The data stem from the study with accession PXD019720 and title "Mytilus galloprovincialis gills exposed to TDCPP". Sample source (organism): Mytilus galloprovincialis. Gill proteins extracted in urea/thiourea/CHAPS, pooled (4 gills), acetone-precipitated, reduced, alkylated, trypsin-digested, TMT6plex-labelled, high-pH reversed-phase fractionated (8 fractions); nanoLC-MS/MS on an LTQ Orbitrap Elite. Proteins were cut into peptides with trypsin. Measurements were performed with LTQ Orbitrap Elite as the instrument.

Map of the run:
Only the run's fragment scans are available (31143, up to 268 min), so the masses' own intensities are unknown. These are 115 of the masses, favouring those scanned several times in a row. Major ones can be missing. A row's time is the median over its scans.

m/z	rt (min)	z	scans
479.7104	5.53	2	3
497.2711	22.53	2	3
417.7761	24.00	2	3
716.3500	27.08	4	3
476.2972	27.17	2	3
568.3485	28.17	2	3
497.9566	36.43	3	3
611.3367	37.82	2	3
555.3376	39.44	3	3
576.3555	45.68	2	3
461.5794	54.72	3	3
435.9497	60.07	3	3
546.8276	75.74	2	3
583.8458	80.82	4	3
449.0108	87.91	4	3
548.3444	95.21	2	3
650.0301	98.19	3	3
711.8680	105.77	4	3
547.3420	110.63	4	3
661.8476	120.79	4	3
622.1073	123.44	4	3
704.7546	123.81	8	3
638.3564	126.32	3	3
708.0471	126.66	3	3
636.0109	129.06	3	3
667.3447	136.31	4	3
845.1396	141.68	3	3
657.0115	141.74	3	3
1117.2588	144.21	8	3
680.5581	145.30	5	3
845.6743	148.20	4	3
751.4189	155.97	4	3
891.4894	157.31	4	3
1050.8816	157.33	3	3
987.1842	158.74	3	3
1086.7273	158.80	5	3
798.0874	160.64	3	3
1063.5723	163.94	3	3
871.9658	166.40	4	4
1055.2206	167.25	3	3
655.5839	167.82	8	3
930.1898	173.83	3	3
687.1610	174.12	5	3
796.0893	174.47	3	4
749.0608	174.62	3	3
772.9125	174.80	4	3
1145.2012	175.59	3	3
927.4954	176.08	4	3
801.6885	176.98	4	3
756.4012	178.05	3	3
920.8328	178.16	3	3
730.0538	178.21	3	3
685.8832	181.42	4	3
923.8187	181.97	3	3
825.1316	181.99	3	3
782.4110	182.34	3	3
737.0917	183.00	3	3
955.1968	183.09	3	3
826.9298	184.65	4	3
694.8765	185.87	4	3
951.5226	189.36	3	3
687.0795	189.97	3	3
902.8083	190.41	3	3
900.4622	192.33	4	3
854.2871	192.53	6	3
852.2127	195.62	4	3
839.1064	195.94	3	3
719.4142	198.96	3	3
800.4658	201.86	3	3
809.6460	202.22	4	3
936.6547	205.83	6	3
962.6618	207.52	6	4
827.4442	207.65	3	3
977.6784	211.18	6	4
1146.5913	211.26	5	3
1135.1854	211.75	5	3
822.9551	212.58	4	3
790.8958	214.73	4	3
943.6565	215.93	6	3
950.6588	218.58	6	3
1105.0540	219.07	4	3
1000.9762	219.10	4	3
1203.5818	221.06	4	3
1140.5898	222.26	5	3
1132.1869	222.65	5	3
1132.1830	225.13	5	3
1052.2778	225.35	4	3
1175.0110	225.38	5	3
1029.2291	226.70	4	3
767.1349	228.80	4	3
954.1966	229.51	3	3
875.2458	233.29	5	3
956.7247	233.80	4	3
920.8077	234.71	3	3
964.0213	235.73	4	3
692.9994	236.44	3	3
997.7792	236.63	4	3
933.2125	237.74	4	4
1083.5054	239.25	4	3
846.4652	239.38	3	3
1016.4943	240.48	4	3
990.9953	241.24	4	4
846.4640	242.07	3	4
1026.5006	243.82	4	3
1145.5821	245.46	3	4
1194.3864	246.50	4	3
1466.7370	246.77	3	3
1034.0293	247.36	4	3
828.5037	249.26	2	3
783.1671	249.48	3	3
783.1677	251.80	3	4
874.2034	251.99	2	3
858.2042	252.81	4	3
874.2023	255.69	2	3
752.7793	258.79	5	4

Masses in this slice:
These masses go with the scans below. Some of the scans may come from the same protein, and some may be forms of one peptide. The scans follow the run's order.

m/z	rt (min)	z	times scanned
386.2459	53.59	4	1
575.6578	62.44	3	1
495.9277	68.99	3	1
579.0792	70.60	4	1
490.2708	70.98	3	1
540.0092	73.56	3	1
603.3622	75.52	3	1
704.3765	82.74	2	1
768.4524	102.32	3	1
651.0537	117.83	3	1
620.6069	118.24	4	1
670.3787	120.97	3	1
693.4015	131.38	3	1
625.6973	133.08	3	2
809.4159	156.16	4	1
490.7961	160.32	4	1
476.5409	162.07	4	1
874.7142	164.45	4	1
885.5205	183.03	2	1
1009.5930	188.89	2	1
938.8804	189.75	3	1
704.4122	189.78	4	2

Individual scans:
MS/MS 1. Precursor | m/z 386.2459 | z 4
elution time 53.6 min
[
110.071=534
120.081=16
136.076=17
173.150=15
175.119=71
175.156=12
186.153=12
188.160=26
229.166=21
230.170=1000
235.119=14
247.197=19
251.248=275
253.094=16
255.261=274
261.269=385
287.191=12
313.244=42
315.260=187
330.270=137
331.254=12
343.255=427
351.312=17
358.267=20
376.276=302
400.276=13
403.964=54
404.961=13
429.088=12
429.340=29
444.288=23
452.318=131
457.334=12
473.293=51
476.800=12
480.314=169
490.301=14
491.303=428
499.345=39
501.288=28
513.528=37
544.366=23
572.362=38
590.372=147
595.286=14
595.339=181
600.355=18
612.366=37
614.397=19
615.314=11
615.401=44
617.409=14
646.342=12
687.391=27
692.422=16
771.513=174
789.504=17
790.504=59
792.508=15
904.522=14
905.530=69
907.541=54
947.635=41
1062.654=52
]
Leading candidate: [+229.1629]-LHDK[+229.1629]VDK[+229.1629]
Certainty: 0.99
From: Tripartite motif-containing protein 2/3 (MGAL_10B088142, A0A8B6EQ81)
Ion assignments:
110.071	imm H
230.170	cleaved tag
253.094	int HD
315.260	a1+
343.255	b1+
358.267	y1-H2O+
376.276	y1+
429.340	int K[+229.1629]V-CO
452.318	a2+
457.334	int K[+229.1629]V
473.293	y2-H2O+
476.800	b4++
480.314	b2+
491.303	y2+
572.362	y3-H2O+
590.372	y3+
595.339	b3+
600.355	y6++
687.391	int DK[+229.1629]VD
947.635	y4+
1062.654	y5+

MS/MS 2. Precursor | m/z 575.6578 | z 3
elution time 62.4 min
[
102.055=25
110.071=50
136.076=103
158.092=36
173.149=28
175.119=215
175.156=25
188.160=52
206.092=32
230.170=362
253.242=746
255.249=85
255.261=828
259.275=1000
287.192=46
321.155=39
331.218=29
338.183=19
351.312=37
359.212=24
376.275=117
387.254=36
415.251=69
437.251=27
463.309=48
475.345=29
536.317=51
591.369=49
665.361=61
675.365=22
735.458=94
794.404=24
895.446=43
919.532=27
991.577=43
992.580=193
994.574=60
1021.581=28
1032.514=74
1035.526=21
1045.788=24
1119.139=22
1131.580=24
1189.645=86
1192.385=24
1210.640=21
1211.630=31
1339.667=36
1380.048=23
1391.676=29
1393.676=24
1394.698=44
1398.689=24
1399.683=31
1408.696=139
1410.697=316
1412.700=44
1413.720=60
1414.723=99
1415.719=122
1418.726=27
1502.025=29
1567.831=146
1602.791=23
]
Leading candidate: [+229.1629]-EGGK[+229.1629]TEEVVYR
Certainty: 0.90
From: Triosephosphate isomerase (MGAL_10B024853, A0A8B6BTY3)
Ion assignments:
102.055	imm E
136.076	imm Y
158.092	y1-NH3+
175.119	y1+
230.170	cleaved tag
321.155	y2-NH3+
331.218	a1+
338.183	y2+
359.212	b1+
437.251	y3+
536.317	y4+
665.361	y5+
675.365	y10-NH3++
794.404	y6+
895.446	y7+
1189.645	b7+

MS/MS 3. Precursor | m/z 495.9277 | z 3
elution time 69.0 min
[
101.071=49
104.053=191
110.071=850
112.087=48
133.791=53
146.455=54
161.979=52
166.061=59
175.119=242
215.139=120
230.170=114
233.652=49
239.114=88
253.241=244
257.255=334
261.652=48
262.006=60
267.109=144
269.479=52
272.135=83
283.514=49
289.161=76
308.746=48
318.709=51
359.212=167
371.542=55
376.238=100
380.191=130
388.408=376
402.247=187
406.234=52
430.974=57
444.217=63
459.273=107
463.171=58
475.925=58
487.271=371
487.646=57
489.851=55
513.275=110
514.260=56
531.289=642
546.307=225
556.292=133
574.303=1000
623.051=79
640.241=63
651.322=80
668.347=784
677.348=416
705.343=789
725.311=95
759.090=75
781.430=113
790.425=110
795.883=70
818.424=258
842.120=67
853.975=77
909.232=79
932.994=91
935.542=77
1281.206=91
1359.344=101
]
Leading candidate: [+229.1629]-EQSMIHELNR
Certainty: 0.99
From: Protein transport protein SEC61 subunit alpha (MGAL_10B021873, A0A8B6CQ13)
Ion assignments:
101.071	imm Q
104.053	imm M
110.071	imm H
112.087	imm R-NH3
175.119	y1+
230.170	cleaved tag
239.114	int HE-CO
267.109	int HE
272.135	y2-NH3+
289.161	y2+
359.212	b1+
380.191	int IHE
402.247	y3+
459.273	a2+
487.271	b2+
513.275	y4-H2O+
514.260	y4-NH3+
531.289	y4+
546.307	a3+
556.292	b3-H2O+
574.303	b3+
651.322	y5-NH3+
668.347	y5+
677.348	a4+
705.343	b4+
781.430	y6+
818.424	b5+

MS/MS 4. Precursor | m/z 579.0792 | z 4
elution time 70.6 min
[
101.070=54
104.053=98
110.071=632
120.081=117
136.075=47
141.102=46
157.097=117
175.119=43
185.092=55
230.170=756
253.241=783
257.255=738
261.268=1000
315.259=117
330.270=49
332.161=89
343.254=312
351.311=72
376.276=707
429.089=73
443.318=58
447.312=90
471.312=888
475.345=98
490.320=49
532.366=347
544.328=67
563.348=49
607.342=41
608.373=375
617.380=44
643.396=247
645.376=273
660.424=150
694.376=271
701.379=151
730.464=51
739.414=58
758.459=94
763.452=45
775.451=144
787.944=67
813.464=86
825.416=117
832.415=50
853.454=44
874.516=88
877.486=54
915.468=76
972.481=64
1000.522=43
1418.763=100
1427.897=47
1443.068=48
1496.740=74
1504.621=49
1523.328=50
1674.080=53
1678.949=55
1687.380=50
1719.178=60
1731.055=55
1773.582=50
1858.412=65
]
Leading candidate: [+229.1629]-IQHMNNK[+229.1629]DVDQGVK[+229.1629]
Certainty: 0.99
From: 3'(2'),5'-bisphosphate nucleotidase 1 (MGAL_10B044150, A0A8B6HIA5)
Ion assignments:
101.070	imm Q
104.053	imm M
110.071	imm H
157.097	int GV
230.170	cleaved tag
315.259	a1+
343.254	b1+
376.276	y1+
443.318	a2+
471.312	b2+
475.345	y2+
532.366	y3+
608.373	b3+
643.396	y4-NH3+
660.424	y4+
701.379	int NNK[+229.1629]D
739.414	b4+
775.451	y5+
787.944	y10++
853.454	b5+
874.516	y6+

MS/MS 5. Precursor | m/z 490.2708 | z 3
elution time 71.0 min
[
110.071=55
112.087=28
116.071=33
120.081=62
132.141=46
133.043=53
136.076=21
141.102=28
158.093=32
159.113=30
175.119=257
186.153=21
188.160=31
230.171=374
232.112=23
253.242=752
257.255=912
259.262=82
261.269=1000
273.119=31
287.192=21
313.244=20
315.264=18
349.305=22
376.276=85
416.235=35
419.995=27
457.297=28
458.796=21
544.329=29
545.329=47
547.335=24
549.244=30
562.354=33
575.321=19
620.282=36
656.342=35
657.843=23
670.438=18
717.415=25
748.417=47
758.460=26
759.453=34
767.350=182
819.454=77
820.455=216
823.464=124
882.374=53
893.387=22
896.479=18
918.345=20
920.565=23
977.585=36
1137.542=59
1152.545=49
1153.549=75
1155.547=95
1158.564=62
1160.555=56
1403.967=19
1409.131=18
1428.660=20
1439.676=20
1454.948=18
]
Leading candidate: [+229.1629]-K[+229.1629]DFAC[+57.0215]VDR
Certainty: 0.90
From: Short-chain collagen C4-like (MGAL_10B066471, A0A8B6GUH0)
Ion assignments:
112.087	imm R-NH3
120.081	imm F
133.043	imm C(cam)
158.093	y1-NH3+
175.119	y1+
230.171	cleaved tag
273.119	y2-NH3+
549.244	y4+
620.282	y5+
767.350	y6+
882.374	y7+
920.565	b4+

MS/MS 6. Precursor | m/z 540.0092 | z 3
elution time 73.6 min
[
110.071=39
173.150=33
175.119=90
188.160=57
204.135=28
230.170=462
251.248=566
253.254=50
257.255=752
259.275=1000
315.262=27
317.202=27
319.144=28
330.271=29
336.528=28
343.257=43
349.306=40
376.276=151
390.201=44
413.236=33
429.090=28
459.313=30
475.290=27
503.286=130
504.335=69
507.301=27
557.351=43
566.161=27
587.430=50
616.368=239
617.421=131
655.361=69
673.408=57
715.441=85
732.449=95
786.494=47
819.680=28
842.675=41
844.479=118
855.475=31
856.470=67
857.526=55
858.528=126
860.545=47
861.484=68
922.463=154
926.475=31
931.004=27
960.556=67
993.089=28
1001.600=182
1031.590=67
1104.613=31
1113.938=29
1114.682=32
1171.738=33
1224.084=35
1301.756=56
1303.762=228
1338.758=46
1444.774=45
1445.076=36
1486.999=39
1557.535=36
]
Leading candidate: [+229.1629]-K[+229.1629]AVEDIQK[+229.1629]
Certainty: 0.90
From: Guanylate kinase (MGAL_10B000335, A0A8B6E4G6)
Ion assignments:
230.170	cleaved tag
376.276	y1+
504.335	y2+
507.301	y7-H2O++
587.430	b1+
617.421	y3+
732.449	y4+
861.484	y5+
960.556	y6+
1001.600	b5+
1031.590	y7+
1114.682	b6+

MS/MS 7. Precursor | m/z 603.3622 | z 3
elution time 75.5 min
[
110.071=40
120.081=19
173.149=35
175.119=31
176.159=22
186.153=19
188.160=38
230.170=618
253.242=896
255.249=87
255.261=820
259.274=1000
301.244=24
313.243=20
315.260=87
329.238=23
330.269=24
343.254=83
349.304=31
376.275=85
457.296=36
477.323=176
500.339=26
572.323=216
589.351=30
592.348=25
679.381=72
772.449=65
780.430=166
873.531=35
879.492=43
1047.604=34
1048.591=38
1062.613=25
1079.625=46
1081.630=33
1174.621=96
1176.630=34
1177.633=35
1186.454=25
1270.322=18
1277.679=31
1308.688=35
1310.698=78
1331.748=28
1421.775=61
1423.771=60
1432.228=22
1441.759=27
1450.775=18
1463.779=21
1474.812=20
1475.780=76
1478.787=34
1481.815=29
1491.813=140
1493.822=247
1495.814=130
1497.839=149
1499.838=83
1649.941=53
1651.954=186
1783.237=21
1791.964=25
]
Leading candidate: [+229.1629]-INDK[+229.1629]VTSDTK[+229.1629]
Certainty: 0.90
From: adenylate kinase (MGAL_10B065799, A0A8B6BEU5)
Ion assignments:
230.170	cleaved tag
315.260	a1+
343.254	b1+
376.275	y1+
457.296	b2+
477.323	y2+
572.323	b3+
592.348	y3+
679.381	y4+
780.430	y5+
879.492	y6+
1331.748	b8+

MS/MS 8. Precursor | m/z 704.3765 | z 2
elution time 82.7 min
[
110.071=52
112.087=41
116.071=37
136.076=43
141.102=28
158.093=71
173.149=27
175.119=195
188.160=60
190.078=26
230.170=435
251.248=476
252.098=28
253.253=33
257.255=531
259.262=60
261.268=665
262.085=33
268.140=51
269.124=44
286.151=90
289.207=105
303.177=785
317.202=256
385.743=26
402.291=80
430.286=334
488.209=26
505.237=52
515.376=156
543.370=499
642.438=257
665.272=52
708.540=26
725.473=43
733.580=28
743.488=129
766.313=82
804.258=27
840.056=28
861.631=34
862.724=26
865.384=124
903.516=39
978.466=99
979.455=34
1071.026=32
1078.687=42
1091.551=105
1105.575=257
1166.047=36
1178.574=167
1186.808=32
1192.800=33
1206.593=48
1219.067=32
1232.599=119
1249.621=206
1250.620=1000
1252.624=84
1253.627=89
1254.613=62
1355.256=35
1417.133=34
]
Leading candidate: [+229.1629]-SLIVTC[+57.0215]SDQR
Certainty: 0.99
From: Tripartite motif-containing protein 2/3 (MGAL_10B088142, A0A8B6EQ81)
Ion assignments:
112.087	imm R-NH3
158.093	y1-NH3+
175.119	y1+
230.170	cleaved tag
262.085	int TC[+57.0215]
286.151	y2-NH3+
289.207	a1+
303.177	y2+
317.202	b1+
402.291	a2+
430.286	b2+
488.209	y4-NH3+
505.237	y4+
515.376	a3+
543.370	b3+
642.438	b4+
665.272	y5+
725.473	b5-H2O+
743.488	b5+
766.313	y6+
865.384	y7+
903.516	b6+
978.466	y8+
1091.551	y9+
1105.575	b8+

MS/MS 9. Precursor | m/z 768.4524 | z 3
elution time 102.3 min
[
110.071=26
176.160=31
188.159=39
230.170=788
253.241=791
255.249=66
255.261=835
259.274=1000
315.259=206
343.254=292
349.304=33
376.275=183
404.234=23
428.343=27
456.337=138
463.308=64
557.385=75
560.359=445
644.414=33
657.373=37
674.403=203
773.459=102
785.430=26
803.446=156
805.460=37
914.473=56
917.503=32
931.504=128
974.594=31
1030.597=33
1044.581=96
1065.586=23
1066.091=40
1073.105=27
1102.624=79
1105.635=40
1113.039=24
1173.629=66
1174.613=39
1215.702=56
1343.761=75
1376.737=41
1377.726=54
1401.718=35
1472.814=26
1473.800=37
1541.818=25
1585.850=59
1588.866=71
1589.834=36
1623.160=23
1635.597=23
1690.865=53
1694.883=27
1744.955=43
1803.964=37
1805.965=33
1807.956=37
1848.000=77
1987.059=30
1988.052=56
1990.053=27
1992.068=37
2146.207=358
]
Leading candidate: [+229.1629]-IITSEK[+229.1629]ELQENPSK[+229.1629]
Certainty: 0.99
From: Protein dpy-30 homolog (MGAL_10B044508, A0A8B6BZA3)
Ion assignments:
230.170	cleaved tag
315.259	a1+
343.254	b1+
376.275	y1+
428.343	a2+
456.337	b2+
463.308	y2+
557.385	b3+
560.359	y3+
644.414	b4+
657.373	y4-NH3+
674.403	y4+
773.459	b5+
785.430	y5-H2O+
803.446	y5+
914.473	y6-NH3+
931.504	y6+
1044.581	y7+
1173.629	y8+
1848.000	y12+

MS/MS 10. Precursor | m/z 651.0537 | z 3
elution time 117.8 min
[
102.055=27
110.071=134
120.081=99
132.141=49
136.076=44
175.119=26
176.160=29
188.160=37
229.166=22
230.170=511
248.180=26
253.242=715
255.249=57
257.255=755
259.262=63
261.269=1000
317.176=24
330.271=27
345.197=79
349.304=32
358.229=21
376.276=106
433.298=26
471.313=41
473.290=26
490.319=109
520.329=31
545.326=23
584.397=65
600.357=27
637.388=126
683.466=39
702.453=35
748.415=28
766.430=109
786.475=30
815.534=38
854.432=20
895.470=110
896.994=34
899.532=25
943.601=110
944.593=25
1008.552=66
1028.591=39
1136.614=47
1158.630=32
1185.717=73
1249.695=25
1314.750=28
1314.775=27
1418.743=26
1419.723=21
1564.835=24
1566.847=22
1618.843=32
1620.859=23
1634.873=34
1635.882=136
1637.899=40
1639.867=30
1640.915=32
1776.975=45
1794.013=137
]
Leading candidate: [+229.1629]-DK[+229.1629]LQLEEFNK[+229.1629]
Certainty: 0.99
From: adenylate kinase (MGAL_10B065799, A0A8B6BEU5)
Ion assignments:
102.055	imm E
120.081	imm F
230.170	cleaved tag
345.197	b1+
376.276	y1+
473.290	y2-NH3+
490.319	y2+
520.329	b5-NH3++
637.388	y3+
702.453	b2+
748.415	y4-H2O+
766.430	y4+
815.534	b3+
895.470	y5+
943.601	b4+
1008.552	y6+
1136.614	y7+
1185.717	b6+
1249.695	y8+
1314.775	b7+

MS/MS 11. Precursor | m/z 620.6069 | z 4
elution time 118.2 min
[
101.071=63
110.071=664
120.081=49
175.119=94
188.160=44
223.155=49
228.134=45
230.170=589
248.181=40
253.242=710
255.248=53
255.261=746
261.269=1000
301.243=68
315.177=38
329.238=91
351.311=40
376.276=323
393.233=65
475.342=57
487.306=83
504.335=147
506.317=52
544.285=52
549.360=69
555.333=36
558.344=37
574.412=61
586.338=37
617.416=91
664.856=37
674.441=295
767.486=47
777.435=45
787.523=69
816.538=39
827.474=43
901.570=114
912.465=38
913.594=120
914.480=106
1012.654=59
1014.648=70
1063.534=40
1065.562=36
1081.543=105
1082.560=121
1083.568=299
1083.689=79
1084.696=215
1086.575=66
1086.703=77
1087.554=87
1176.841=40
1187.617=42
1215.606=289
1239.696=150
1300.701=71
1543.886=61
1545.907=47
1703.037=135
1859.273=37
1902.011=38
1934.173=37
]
Leading candidate: [+229.1629]-RSDLEEQQLHLNIGLQK[+229.1629]
Certainty: 0.99
From: Dynein heavy chain 1, cytosolic (MGAL_10B028898, A0A8B6BRE7)
Ion assignments:
101.071	imm Q
110.071	imm H
230.170	cleaved tag
376.276	y1+
487.306	y2-NH3+
504.335	y2+
544.285	b7++
617.416	y3+
664.856	b9++
674.441	y4+
787.523	y5+
901.570	y6+
1014.648	y7+
1087.554	b7+
1187.617	a8+
1215.606	b8+

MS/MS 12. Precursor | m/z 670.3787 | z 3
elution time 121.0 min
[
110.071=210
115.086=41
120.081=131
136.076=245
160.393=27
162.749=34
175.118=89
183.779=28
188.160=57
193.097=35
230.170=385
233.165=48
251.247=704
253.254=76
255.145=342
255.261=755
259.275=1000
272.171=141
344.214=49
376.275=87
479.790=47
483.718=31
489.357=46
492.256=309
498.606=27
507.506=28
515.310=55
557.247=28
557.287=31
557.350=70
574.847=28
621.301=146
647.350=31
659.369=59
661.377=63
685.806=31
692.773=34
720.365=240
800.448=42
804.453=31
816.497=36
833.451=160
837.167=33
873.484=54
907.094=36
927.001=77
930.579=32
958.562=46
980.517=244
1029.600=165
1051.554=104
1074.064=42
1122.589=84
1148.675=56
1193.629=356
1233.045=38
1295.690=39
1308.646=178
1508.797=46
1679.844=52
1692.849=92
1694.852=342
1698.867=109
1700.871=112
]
Leading candidate: [+229.1629]-NK[+229.1629]DAAAFIVEGYPR
Certainty: 0.99
From: adenylate kinase (MGAL_10B065799, A0A8B6BEU5)
Ion assignments:
120.081	imm F
136.076	imm Y
175.118	y1+
230.170	cleaved tag
255.145	y2-NH3+
272.171	y2+
344.214	b1+
479.790	b5++
492.256	y4+
515.310	b6++
621.301	y5+
720.365	y6+
816.497	b3+
833.451	y7+
930.579	a5+
958.562	b5+
980.517	y8+
1029.600	b6+
1051.554	y9+
1122.589	y10+
1193.629	y11+
1308.646	y12+

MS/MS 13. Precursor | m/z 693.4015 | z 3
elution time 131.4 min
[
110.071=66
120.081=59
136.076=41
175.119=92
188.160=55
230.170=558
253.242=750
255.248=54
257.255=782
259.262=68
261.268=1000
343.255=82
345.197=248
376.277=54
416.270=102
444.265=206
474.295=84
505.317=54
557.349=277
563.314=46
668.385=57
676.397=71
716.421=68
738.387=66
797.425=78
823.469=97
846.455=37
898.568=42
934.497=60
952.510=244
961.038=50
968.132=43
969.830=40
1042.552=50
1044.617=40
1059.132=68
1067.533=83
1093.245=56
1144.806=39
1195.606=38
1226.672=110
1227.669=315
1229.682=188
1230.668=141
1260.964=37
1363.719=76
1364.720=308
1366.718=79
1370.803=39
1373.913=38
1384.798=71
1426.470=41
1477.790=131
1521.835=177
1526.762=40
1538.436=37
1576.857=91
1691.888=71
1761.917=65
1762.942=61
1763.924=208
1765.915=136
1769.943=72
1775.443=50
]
Leading candidate: [+229.1629]-DVLPK[+229.1629]DEFIVTTSR
Certainty: 0.99
From: 3'(2'),5'-bisphosphate nucleotidase 1 (MGAL_10B044150, A0A8B6HIA5)
Ion assignments:
120.081	imm F
175.119	y1+
230.170	cleaved tag
345.197	b1+
416.270	a2+
444.265	b2+
557.349	b3+
563.314	y5+
676.397	y6+
823.469	y7+
846.455	int PK[+229.1629]DEF
934.497	y8-H2O+
952.510	y8+
1067.533	y9+
1384.798	b8-H2O+
1521.835	y11+

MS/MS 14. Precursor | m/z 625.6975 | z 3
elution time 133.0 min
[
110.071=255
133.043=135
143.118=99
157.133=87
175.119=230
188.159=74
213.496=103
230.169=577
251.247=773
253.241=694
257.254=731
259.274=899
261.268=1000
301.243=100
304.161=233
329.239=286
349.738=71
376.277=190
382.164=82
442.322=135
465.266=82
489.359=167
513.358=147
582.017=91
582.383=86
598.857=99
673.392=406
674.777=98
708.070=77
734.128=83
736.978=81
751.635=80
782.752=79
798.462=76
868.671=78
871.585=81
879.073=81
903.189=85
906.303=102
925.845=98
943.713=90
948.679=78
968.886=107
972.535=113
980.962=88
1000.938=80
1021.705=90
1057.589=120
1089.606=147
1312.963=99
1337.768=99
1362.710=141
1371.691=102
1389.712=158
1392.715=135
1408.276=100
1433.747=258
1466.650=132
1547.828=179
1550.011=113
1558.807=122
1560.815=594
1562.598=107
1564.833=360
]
Leading candidate: [+229.1629]-VIAC[+57.0215]IGEK[+229.1629]IEER
Certainty: 0.99
From: Triosephosphate isomerase (MGAL_10B024853, A0A8B6BTY3)
Ion assignments:
133.043	imm C(cam)
175.119	y1+
230.169	cleaved tag
301.243	a1+
304.161	y2+
329.239	b1+
442.322	b2+
513.358	b3+
673.392	b4+
972.535	b7+
1089.606	y7+
1362.710	y9+
1433.747	y10+

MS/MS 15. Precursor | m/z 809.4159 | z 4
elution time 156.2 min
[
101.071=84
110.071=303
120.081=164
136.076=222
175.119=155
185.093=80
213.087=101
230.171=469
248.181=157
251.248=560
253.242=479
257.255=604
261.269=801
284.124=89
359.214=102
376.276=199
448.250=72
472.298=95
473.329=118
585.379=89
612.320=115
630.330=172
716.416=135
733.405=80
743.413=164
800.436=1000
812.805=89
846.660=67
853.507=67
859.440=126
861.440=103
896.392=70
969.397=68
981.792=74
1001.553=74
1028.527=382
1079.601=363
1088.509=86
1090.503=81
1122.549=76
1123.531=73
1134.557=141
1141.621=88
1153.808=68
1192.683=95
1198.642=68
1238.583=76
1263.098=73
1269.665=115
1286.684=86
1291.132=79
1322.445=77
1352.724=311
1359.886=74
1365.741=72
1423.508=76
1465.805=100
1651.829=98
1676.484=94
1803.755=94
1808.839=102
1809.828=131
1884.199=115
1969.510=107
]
Leading candidate: [+229.1629]-EPSSLGPMIQPDAC[+57.0215]GIC[+57.0215]LGEYTRPK[+229.1629]
Certainty: 0.99
From: Tripartite motif-containing protein 2/3 (MGAL_10B088142, A0A8B6EQ81)
Ion assignments:
101.071	imm Q
136.076	imm Y
230.171	cleaved tag
284.124	int PDA
359.214	b1+
376.276	y1+
473.329	y2+
612.320	b4-H2O+
630.330	b4+
733.405	y10++
743.413	b5+
800.436	b6+
1028.527	b8+
1079.601	y7+
1141.621	b9+
1192.683	y8+
1269.665	b10+
1352.724	y9+
1465.805	y10+

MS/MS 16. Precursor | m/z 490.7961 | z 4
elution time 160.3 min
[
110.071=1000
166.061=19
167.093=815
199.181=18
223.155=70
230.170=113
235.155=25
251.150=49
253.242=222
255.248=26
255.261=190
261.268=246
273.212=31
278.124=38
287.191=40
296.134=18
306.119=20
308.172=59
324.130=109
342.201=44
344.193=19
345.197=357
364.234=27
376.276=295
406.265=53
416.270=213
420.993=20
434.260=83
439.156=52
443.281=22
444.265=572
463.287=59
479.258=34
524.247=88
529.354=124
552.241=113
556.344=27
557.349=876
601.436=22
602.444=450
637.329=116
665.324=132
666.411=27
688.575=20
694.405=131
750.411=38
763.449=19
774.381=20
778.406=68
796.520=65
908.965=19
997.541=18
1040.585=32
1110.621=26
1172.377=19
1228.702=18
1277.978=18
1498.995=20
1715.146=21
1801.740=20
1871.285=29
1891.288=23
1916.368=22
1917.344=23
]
Leading candidate: [+229.1629]-DVLHLLDEH[+57.0215]LLK[+229.1629]
Certainty: 0.75
Competing matches: something else - 0.25
From: 14-3-3 protein epsilon (MGAL_10B065428, A0A8B6HIS2), if the peptide is right
Ion assignments:
110.071	imm H
223.155	int LH-CO
230.170	cleaved tag
251.150	int LH
296.134	int EH[+57.0215]-CO
306.119	int EH[+57.0215]-H2O
308.172	int H[+57.0215]L
324.130	int EH[+57.0215]
342.201	int LLD
345.197	b1+
364.234	int LHL
376.276	y1+
416.270	a2+
439.156	int DEH[+57.0215]
444.265	b2+
463.287	y5++
479.258	int HLLD
529.354	a3+
552.241	int LDEH[+57.0215]
557.349	b3+
602.444	y3+
666.411	a4+
694.405	b4+
796.520	y4+
1040.585	y6+

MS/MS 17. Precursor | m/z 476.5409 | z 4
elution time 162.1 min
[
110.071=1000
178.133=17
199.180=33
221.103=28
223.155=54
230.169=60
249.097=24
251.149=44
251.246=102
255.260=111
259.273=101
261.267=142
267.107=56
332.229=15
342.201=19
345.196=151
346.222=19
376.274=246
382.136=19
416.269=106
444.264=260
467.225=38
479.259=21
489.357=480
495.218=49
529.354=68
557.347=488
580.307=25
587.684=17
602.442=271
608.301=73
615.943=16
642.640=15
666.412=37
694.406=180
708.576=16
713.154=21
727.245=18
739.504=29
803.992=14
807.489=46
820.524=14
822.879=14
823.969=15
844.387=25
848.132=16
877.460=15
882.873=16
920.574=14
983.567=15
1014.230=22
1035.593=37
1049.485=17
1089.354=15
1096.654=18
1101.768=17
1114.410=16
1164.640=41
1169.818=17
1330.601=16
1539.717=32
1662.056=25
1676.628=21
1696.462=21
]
Leading candidate: [+229.1629]-DVLHLLDEHLLK[+229.1629]
Certainty: 0.99
From: 14-3-3 protein epsilon (MGAL_10B065428, A0A8B6HIS2)
Ion assignments:
110.071	imm H
223.155	int LH-CO
230.169	cleaved tag
249.097	int EH-H2O
251.149	int LH
267.107	int EH
342.201	int LLD
345.196	b1+
376.274	y1+
382.136	int DEH
416.269	a2+
444.264	b2+
479.259	int HLLD
489.357	y2+
495.218	int LDEH
529.354	a3+
557.347	b3+
602.442	y3+
666.412	a4+
694.406	b4+
739.504	y4+
807.489	b5+
920.574	b6+
983.567	y6+
1035.593	b7+
1096.654	y7+
1164.640	b8+

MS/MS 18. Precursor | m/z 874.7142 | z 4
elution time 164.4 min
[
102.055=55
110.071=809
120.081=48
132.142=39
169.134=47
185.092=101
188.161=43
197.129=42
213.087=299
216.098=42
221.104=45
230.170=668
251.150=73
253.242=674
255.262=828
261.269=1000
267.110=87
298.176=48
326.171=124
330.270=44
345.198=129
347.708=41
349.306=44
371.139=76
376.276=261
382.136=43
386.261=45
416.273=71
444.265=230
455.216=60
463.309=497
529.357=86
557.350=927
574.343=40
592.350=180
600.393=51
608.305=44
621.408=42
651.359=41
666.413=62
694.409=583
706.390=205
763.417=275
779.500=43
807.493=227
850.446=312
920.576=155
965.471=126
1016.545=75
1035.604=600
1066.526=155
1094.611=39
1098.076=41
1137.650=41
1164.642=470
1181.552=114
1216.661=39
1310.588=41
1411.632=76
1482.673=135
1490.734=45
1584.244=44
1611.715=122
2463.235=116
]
Compared with scan 17, this peptide measures about 1592.69 Da heavier. Recurring here: scan 17's b2+, b3+, b4+, b5+, b6+, b7+, b8+ and y1+.
Leading candidate: [+229.1629]-DVLHLLDEHLLK[+229.1629]EATEDTDSGNESK[+229.1629]
Certainty: 0.99
From: 14-3-3 protein epsilon (MGAL_10B065428, A0A8B6HIS2)
Ion assignments:
102.055	imm E
110.071	imm H
230.170	cleaved tag
251.150	int LH
267.110	int EH
345.198	b1+
347.708	b4++
376.276	y1+
382.136	int DEH
416.273	a2+
444.265	b2+
463.309	y2+
529.357	a3+
557.350	b3+
574.343	y3-H2O+
592.350	y3+
600.393	int LK[+229.1629]E
651.359	b9++
666.413	a4+
694.409	b4+
706.390	y4+
763.417	y5+
779.500	a5+
807.493	b5+
850.446	y6+
920.576	b6+
965.471	y7+
1035.604	b7+
1066.526	y8+
1098.076	y16++
1164.642	b8+
1181.552	y9+
1310.588	y10+
1411.632	y11+
1482.673	y12+
1611.715	y13+

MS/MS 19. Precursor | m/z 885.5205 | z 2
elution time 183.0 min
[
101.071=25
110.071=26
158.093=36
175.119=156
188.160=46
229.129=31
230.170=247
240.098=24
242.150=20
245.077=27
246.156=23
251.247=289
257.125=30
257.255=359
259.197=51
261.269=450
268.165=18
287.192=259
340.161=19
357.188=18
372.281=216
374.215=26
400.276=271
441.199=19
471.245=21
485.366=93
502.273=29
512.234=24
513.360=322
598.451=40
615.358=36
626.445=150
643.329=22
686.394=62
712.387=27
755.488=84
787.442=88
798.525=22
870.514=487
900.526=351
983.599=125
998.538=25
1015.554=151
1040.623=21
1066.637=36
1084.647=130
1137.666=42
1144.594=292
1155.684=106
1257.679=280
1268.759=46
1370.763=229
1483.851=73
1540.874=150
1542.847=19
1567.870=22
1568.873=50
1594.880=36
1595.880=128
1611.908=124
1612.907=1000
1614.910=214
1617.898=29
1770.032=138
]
Leading candidate: [+229.1629]-GLLIEDITALQQAR
Certainty: 0.99
From: Guanylate kinase (MGAL_10B000335, A0A8B6E4G6)
Ion assignments:
101.071	imm Q
158.093	y1-NH3+
175.119	y1+
229.129	y2-NH3+
230.170	cleaved tag
242.150	int LQ
245.077	int ED
246.156	y2+
257.125	int QQ
259.197	a1+
287.192	b1+
357.188	y3-NH3+
372.281	a2+
374.215	y3+
400.276	b2+
471.245	int LIED
485.366	a3+
502.273	y4+
513.360	b3+
598.451	a4+
615.358	y5+
626.445	b4+
686.394	y6+
755.488	b5+
787.442	y7+
870.514	b6+
900.526	y8+
983.599	b7+
1015.554	y9+
1066.637	b8-H2O+
1084.647	b8+
1137.666	b9-H2O+
1144.594	y10+
1155.684	b9+
1257.679	y11+
1268.759	b10+
1370.763	y12+
1483.851	y13+
1770.032	parent+

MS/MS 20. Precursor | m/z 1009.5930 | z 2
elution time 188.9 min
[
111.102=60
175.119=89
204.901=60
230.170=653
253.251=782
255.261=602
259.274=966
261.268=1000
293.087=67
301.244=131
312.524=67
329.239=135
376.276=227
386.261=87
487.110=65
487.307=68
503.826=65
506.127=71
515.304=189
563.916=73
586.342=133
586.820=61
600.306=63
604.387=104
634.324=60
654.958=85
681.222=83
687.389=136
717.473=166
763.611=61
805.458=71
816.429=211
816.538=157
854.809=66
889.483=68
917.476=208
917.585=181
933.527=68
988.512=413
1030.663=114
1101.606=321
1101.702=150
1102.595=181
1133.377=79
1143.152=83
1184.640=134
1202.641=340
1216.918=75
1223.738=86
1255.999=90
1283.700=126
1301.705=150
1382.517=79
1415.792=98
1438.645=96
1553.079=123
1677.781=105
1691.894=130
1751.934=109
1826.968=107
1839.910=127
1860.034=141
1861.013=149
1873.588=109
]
Leading candidate: [+229.1629]-VGEATETALTVLVEK[+229.1629]
Certainty: 0.99
From: Calcium-transporting ATPase (MGAL_10B034809, A0A8B6G4H0)
Ion assignments:
230.170	cleaved tag
301.244	a1+
329.239	b1+
376.276	y1+
386.261	b2+
487.307	a3+
515.304	b3+
586.342	b4+
604.387	y3+
687.389	b5+
717.473	y4+
816.429	b6+
816.538	y5+
889.483	a7+
917.476	b7+
917.585	y6+
988.512	b8+
1030.663	y7+
1101.606	b9+
1101.702	y8+
1184.640	b10-H2O+
1202.641	b10+
1283.700	b11-H2O+
1301.705	b11+

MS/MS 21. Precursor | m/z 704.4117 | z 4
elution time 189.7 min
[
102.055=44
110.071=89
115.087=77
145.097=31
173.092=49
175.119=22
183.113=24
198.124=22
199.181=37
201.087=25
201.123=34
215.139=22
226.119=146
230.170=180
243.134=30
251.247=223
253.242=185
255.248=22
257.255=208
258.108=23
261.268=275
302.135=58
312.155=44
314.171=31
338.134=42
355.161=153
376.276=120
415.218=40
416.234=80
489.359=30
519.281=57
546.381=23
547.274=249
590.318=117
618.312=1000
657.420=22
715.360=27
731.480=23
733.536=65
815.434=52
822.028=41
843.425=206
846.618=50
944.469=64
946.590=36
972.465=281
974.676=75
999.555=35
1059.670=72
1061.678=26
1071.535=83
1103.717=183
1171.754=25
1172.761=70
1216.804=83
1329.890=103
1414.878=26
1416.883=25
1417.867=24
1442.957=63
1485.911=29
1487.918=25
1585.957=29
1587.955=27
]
Leading candidate: [+229.1629]-GEMAPQEVTAELLIEQIK[+229.1629]K[+229.1629]
Certainty: 0.99
From: adenylate kinase (MGAL_10B065799, A0A8B6BEU5)
Ion assignments:
102.055	imm E
145.097	int TA-CO
173.092	int TA
183.113	int VT-H2O
198.124	int PQ-CO
201.087	int AE
201.123	int VT
215.139	int EL-CO
226.119	int PQ
230.170	cleaved tag
243.134	int EL
258.108	int QE
302.135	int TAE
314.171	int AEL
355.161	int PQE
376.276	y1+
415.218	int TAEL
416.234	b2+
519.281	a3+
547.274	b3+
590.318	a4+
618.312	b4+
715.360	b5+
733.536	y2+
815.434	a6+
822.028	y10++
843.425	b6+
846.618	y3+
944.469	a7+
972.465	b7+
974.676	y4+
1071.535	b8+
1103.717	y5+
1216.804	y6+
1329.890	y7+

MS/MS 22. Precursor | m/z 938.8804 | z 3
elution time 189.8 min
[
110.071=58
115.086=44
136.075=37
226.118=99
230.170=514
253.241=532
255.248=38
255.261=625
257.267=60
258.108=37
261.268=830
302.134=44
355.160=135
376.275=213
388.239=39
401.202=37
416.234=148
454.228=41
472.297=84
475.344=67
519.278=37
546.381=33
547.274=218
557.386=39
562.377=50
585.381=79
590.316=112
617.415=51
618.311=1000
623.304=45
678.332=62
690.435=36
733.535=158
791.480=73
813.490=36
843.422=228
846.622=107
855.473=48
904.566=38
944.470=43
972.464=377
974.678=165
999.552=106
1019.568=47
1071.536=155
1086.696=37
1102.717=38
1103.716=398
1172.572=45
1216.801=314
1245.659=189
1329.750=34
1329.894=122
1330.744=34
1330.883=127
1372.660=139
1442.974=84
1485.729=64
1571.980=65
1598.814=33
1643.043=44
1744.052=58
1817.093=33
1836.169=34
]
Same neutral mass as scan 21, in a different charge state and at about the same time. Recurring here: that scan's b8+, y1+, y2+, y3+, y4+, y5+, y6+ and y7+.
Leading candidate: [+229.1629]-GEMAPQEVTAELLIEQIK[+229.1629]K[+229.1629]
Certainty: 0.99
From: adenylate kinase (MGAL_10B065799, A0A8B6BEU5)
Ion assignments:
226.118	int PQ
230.170	cleaved tag
258.108	int QE
302.134	int TAE
355.160	int PQE
376.275	y1+
388.239	a2+
401.202	int EVTA
416.234	b2+
454.228	int PQEV
519.278	a3+
547.274	b3+
590.316	a4+
618.311	b4+
733.535	y2+
843.422	b6+
846.622	y3+
944.470	a7+
972.464	b7+
974.678	y4+
1071.536	b8+
1086.696	y5-NH3+
1103.716	y5+
1172.572	b9+
1216.801	y6+
1329.894	y7+
1372.660	b11+
1442.974	y8+
1485.729	b12+
1598.814	b13+
1643.043	y10+

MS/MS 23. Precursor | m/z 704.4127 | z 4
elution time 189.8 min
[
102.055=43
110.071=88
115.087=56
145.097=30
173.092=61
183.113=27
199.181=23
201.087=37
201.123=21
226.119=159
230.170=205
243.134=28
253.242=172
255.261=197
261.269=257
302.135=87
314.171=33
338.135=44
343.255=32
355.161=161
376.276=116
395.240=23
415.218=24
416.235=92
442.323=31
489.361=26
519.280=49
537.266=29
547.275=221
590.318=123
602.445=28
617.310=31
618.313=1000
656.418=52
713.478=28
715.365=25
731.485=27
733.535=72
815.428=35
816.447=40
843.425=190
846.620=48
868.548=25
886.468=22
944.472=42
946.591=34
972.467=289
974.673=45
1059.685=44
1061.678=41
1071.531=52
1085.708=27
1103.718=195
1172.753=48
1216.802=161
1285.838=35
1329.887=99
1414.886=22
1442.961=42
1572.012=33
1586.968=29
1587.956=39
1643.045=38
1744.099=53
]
Same neutral mass as scan 22, at another charge and at about the same time. Shared peaks include that scan's y2+, y3+, y4+, y5+, y6+, y7+, y8+ and y10+.
Leading candidate: [+229.1629]-GEMAPQEVTAELLIEQIK[+229.1629]K[+229.1629]
Certainty: 0.99
From: adenylate kinase (MGAL_10B065799, A0A8B6BEU5)
Ion assignments:
102.055	imm E
145.097	int TA-CO
173.092	int TA
183.113	int VT-H2O
201.087	int AE
201.123	int VT
226.119	int PQ
230.170	cleaved tag
243.134	int EL
302.135	int TAE
314.171	int AEL
355.161	int PQE
376.276	y1+
415.218	int TAEL
416.235	b2+
519.280	a3+
547.275	b3+
590.318	a4+
618.313	b4+
713.478	y8-NH3++
715.365	b5+
733.535	y2+
815.428	a6+
843.425	b6+
846.620	y3+
944.472	a7+
972.467	b7+
974.673	y4+
1071.531	b8+
1085.708	y5-H2O+
1103.718	y5+
1216.802	y6+
1329.887	y7+
1442.961	y8+
1572.012	y9+
1643.045	y10+
1744.099	y11+

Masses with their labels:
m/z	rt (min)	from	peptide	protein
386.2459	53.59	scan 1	[+229.1629]-LHDK[+229.1629]VDK[+229.1629]	Tripartite motif-containing protein 2/3 (A0A8B6EQ81)
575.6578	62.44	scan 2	[+229.1629]-EGGK[+229.1629]TEEVVYR	Triosephosphate isomerase (A0A8B6BTY3)
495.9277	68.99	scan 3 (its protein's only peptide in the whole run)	[+229.1629]-EQSMIHELNR	Protein transport protein SEC61 subunit alpha (A0A8B6CQ13) (rests on one peptide)
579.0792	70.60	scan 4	[+229.1629]-IQHMNNK[+229.1629]DVDQGVK[+229.1629]	3'(2'),5'-bisphosphate nucleotidase 1 (A0A8B6HIA5)
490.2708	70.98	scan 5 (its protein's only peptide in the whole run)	[+229.1629]-K[+229.1629]DFAC[+57.0215]VDR	Short-chain collagen C4-like (A0A8B6GUH0) (rests on one peptide)
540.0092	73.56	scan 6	[+229.1629]-K[+229.1629]AVEDIQK[+229.1629]	Guanylate kinase (A0A8B6E4G6)
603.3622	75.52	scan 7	[+229.1629]-INDK[+229.1629]VTSDTK[+229.1629]	adenylate kinase (A0A8B6BEU5)
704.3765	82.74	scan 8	[+229.1629]-SLIVTC[+57.0215]SDQR	Tripartite motif-containing protein 2/3 (A0A8B6EQ81)
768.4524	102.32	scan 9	[+229.1629]-IITSEK[+229.1629]ELQENPSK[+229.1629]	Protein dpy-30 homolog (A0A8B6BZA3)
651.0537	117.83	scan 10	[+229.1629]-DK[+229.1629]LQLEEFNK[+229.1629]	adenylate kinase (A0A8B6BEU5)
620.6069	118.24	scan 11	[+229.1629]-RSDLEEQQLHLNIGLQK[+229.1629]	Dynein heavy chain 1, cytosolic (A0A8B6BRE7)
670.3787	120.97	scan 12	[+229.1629]-NK[+229.1629]DAAAFIVEGYPR	adenylate kinase (A0A8B6BEU5)
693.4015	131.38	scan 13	[+229.1629]-DVLPK[+229.1629]DEFIVTTSR	3'(2'),5'-bisphosphate nucleotidase 1 (A0A8B6HIA5)
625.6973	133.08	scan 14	[+229.1629]-VIAC[+57.0215]IGEK[+229.1629]IEER	Triosephosphate isomerase (A0A8B6BTY3)
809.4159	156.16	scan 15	[+229.1629]-EPSSLGPMIQPDAC[+57.0215]GIC[+57.0215]LGEYTRPK[+229.1629]	Tripartite motif-containing protein 2/3 (A0A8B6EQ81)
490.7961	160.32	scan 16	[+229.1629]-DVLHLLDEH[+57.0215]LLK[+229.1629] (uncertain)	14-3-3 protein epsilon (A0A8B6HIS2), if the peptide is right
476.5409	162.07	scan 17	[+229.1629]-DVLHLLDEHLLK[+229.1629]	14-3-3 protein epsilon (A0A8B6HIS2)
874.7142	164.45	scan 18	[+229.1629]-DVLHLLDEHLLK[+229.1629]EATEDTDSGNESK[+229.1629]	14-3-3 protein epsilon (A0A8B6HIS2)
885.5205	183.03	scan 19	[+229.1629]-GLLIEDITALQQAR	Guanylate kinase (A0A8B6E4G6)
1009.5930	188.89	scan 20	[+229.1629]-VGEATETALTVLVEK[+229.1629]	Calcium-transporting ATPase (A0A8B6G4H0)
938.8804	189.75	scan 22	[+229.1629]-GEMAPQEVTAELLIEQIK[+229.1629]K[+229.1629]	adenylate kinase (A0A8B6BEU5)
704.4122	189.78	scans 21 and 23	[+229.1629]-GEMAPQEVTAELLIEQIK[+229.1629]K[+229.1629]	adenylate kinase (A0A8B6BEU5)

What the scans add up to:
- Scans 1, 8 and 15: 3 peptides of Tripartite motif-containing protein 2/3 (MGAL_10B088142, A0A8B6EQ81). These scans cover residues 5-29, 249-255 and 432-441 of its 638 residues.
- Scans 2 and 14: 2 peptides of Triosephosphate isomerase (MGAL_10B024853, A0A8B6BTY3). These scans cover residues 124-146 of its 251 residues.
- Scans 4 and 13: 2 peptides of 3'(2'),5'-bisphosphate nucleotidase 1 (MGAL_10B044150, A0A8B6HIA5). These scans cover residues 72-85 and 212-225 of its 254 residues.
- Scans 6 and 19: 2 peptides of Guanylate kinase (MGAL_10B000335, A0A8B6E4G6). These scans cover residues 31-38 and 128-141 of its 149 residues.
- Scans 7, 10, 12, 21, 22 and 23: 4 peptides of adenylate kinase (MGAL_10B065799, A0A8B6BEU5). These scans cover residues 166-175 and 507-549 of its 1080 residues.
- Scans 17 and 18: 2 peptides of 14-3-3 protein epsilon (MGAL_10B065428, A0A8B6HIS2). These scans cover residues 103-127 of its 260 residues. Scan 16 may belong here too.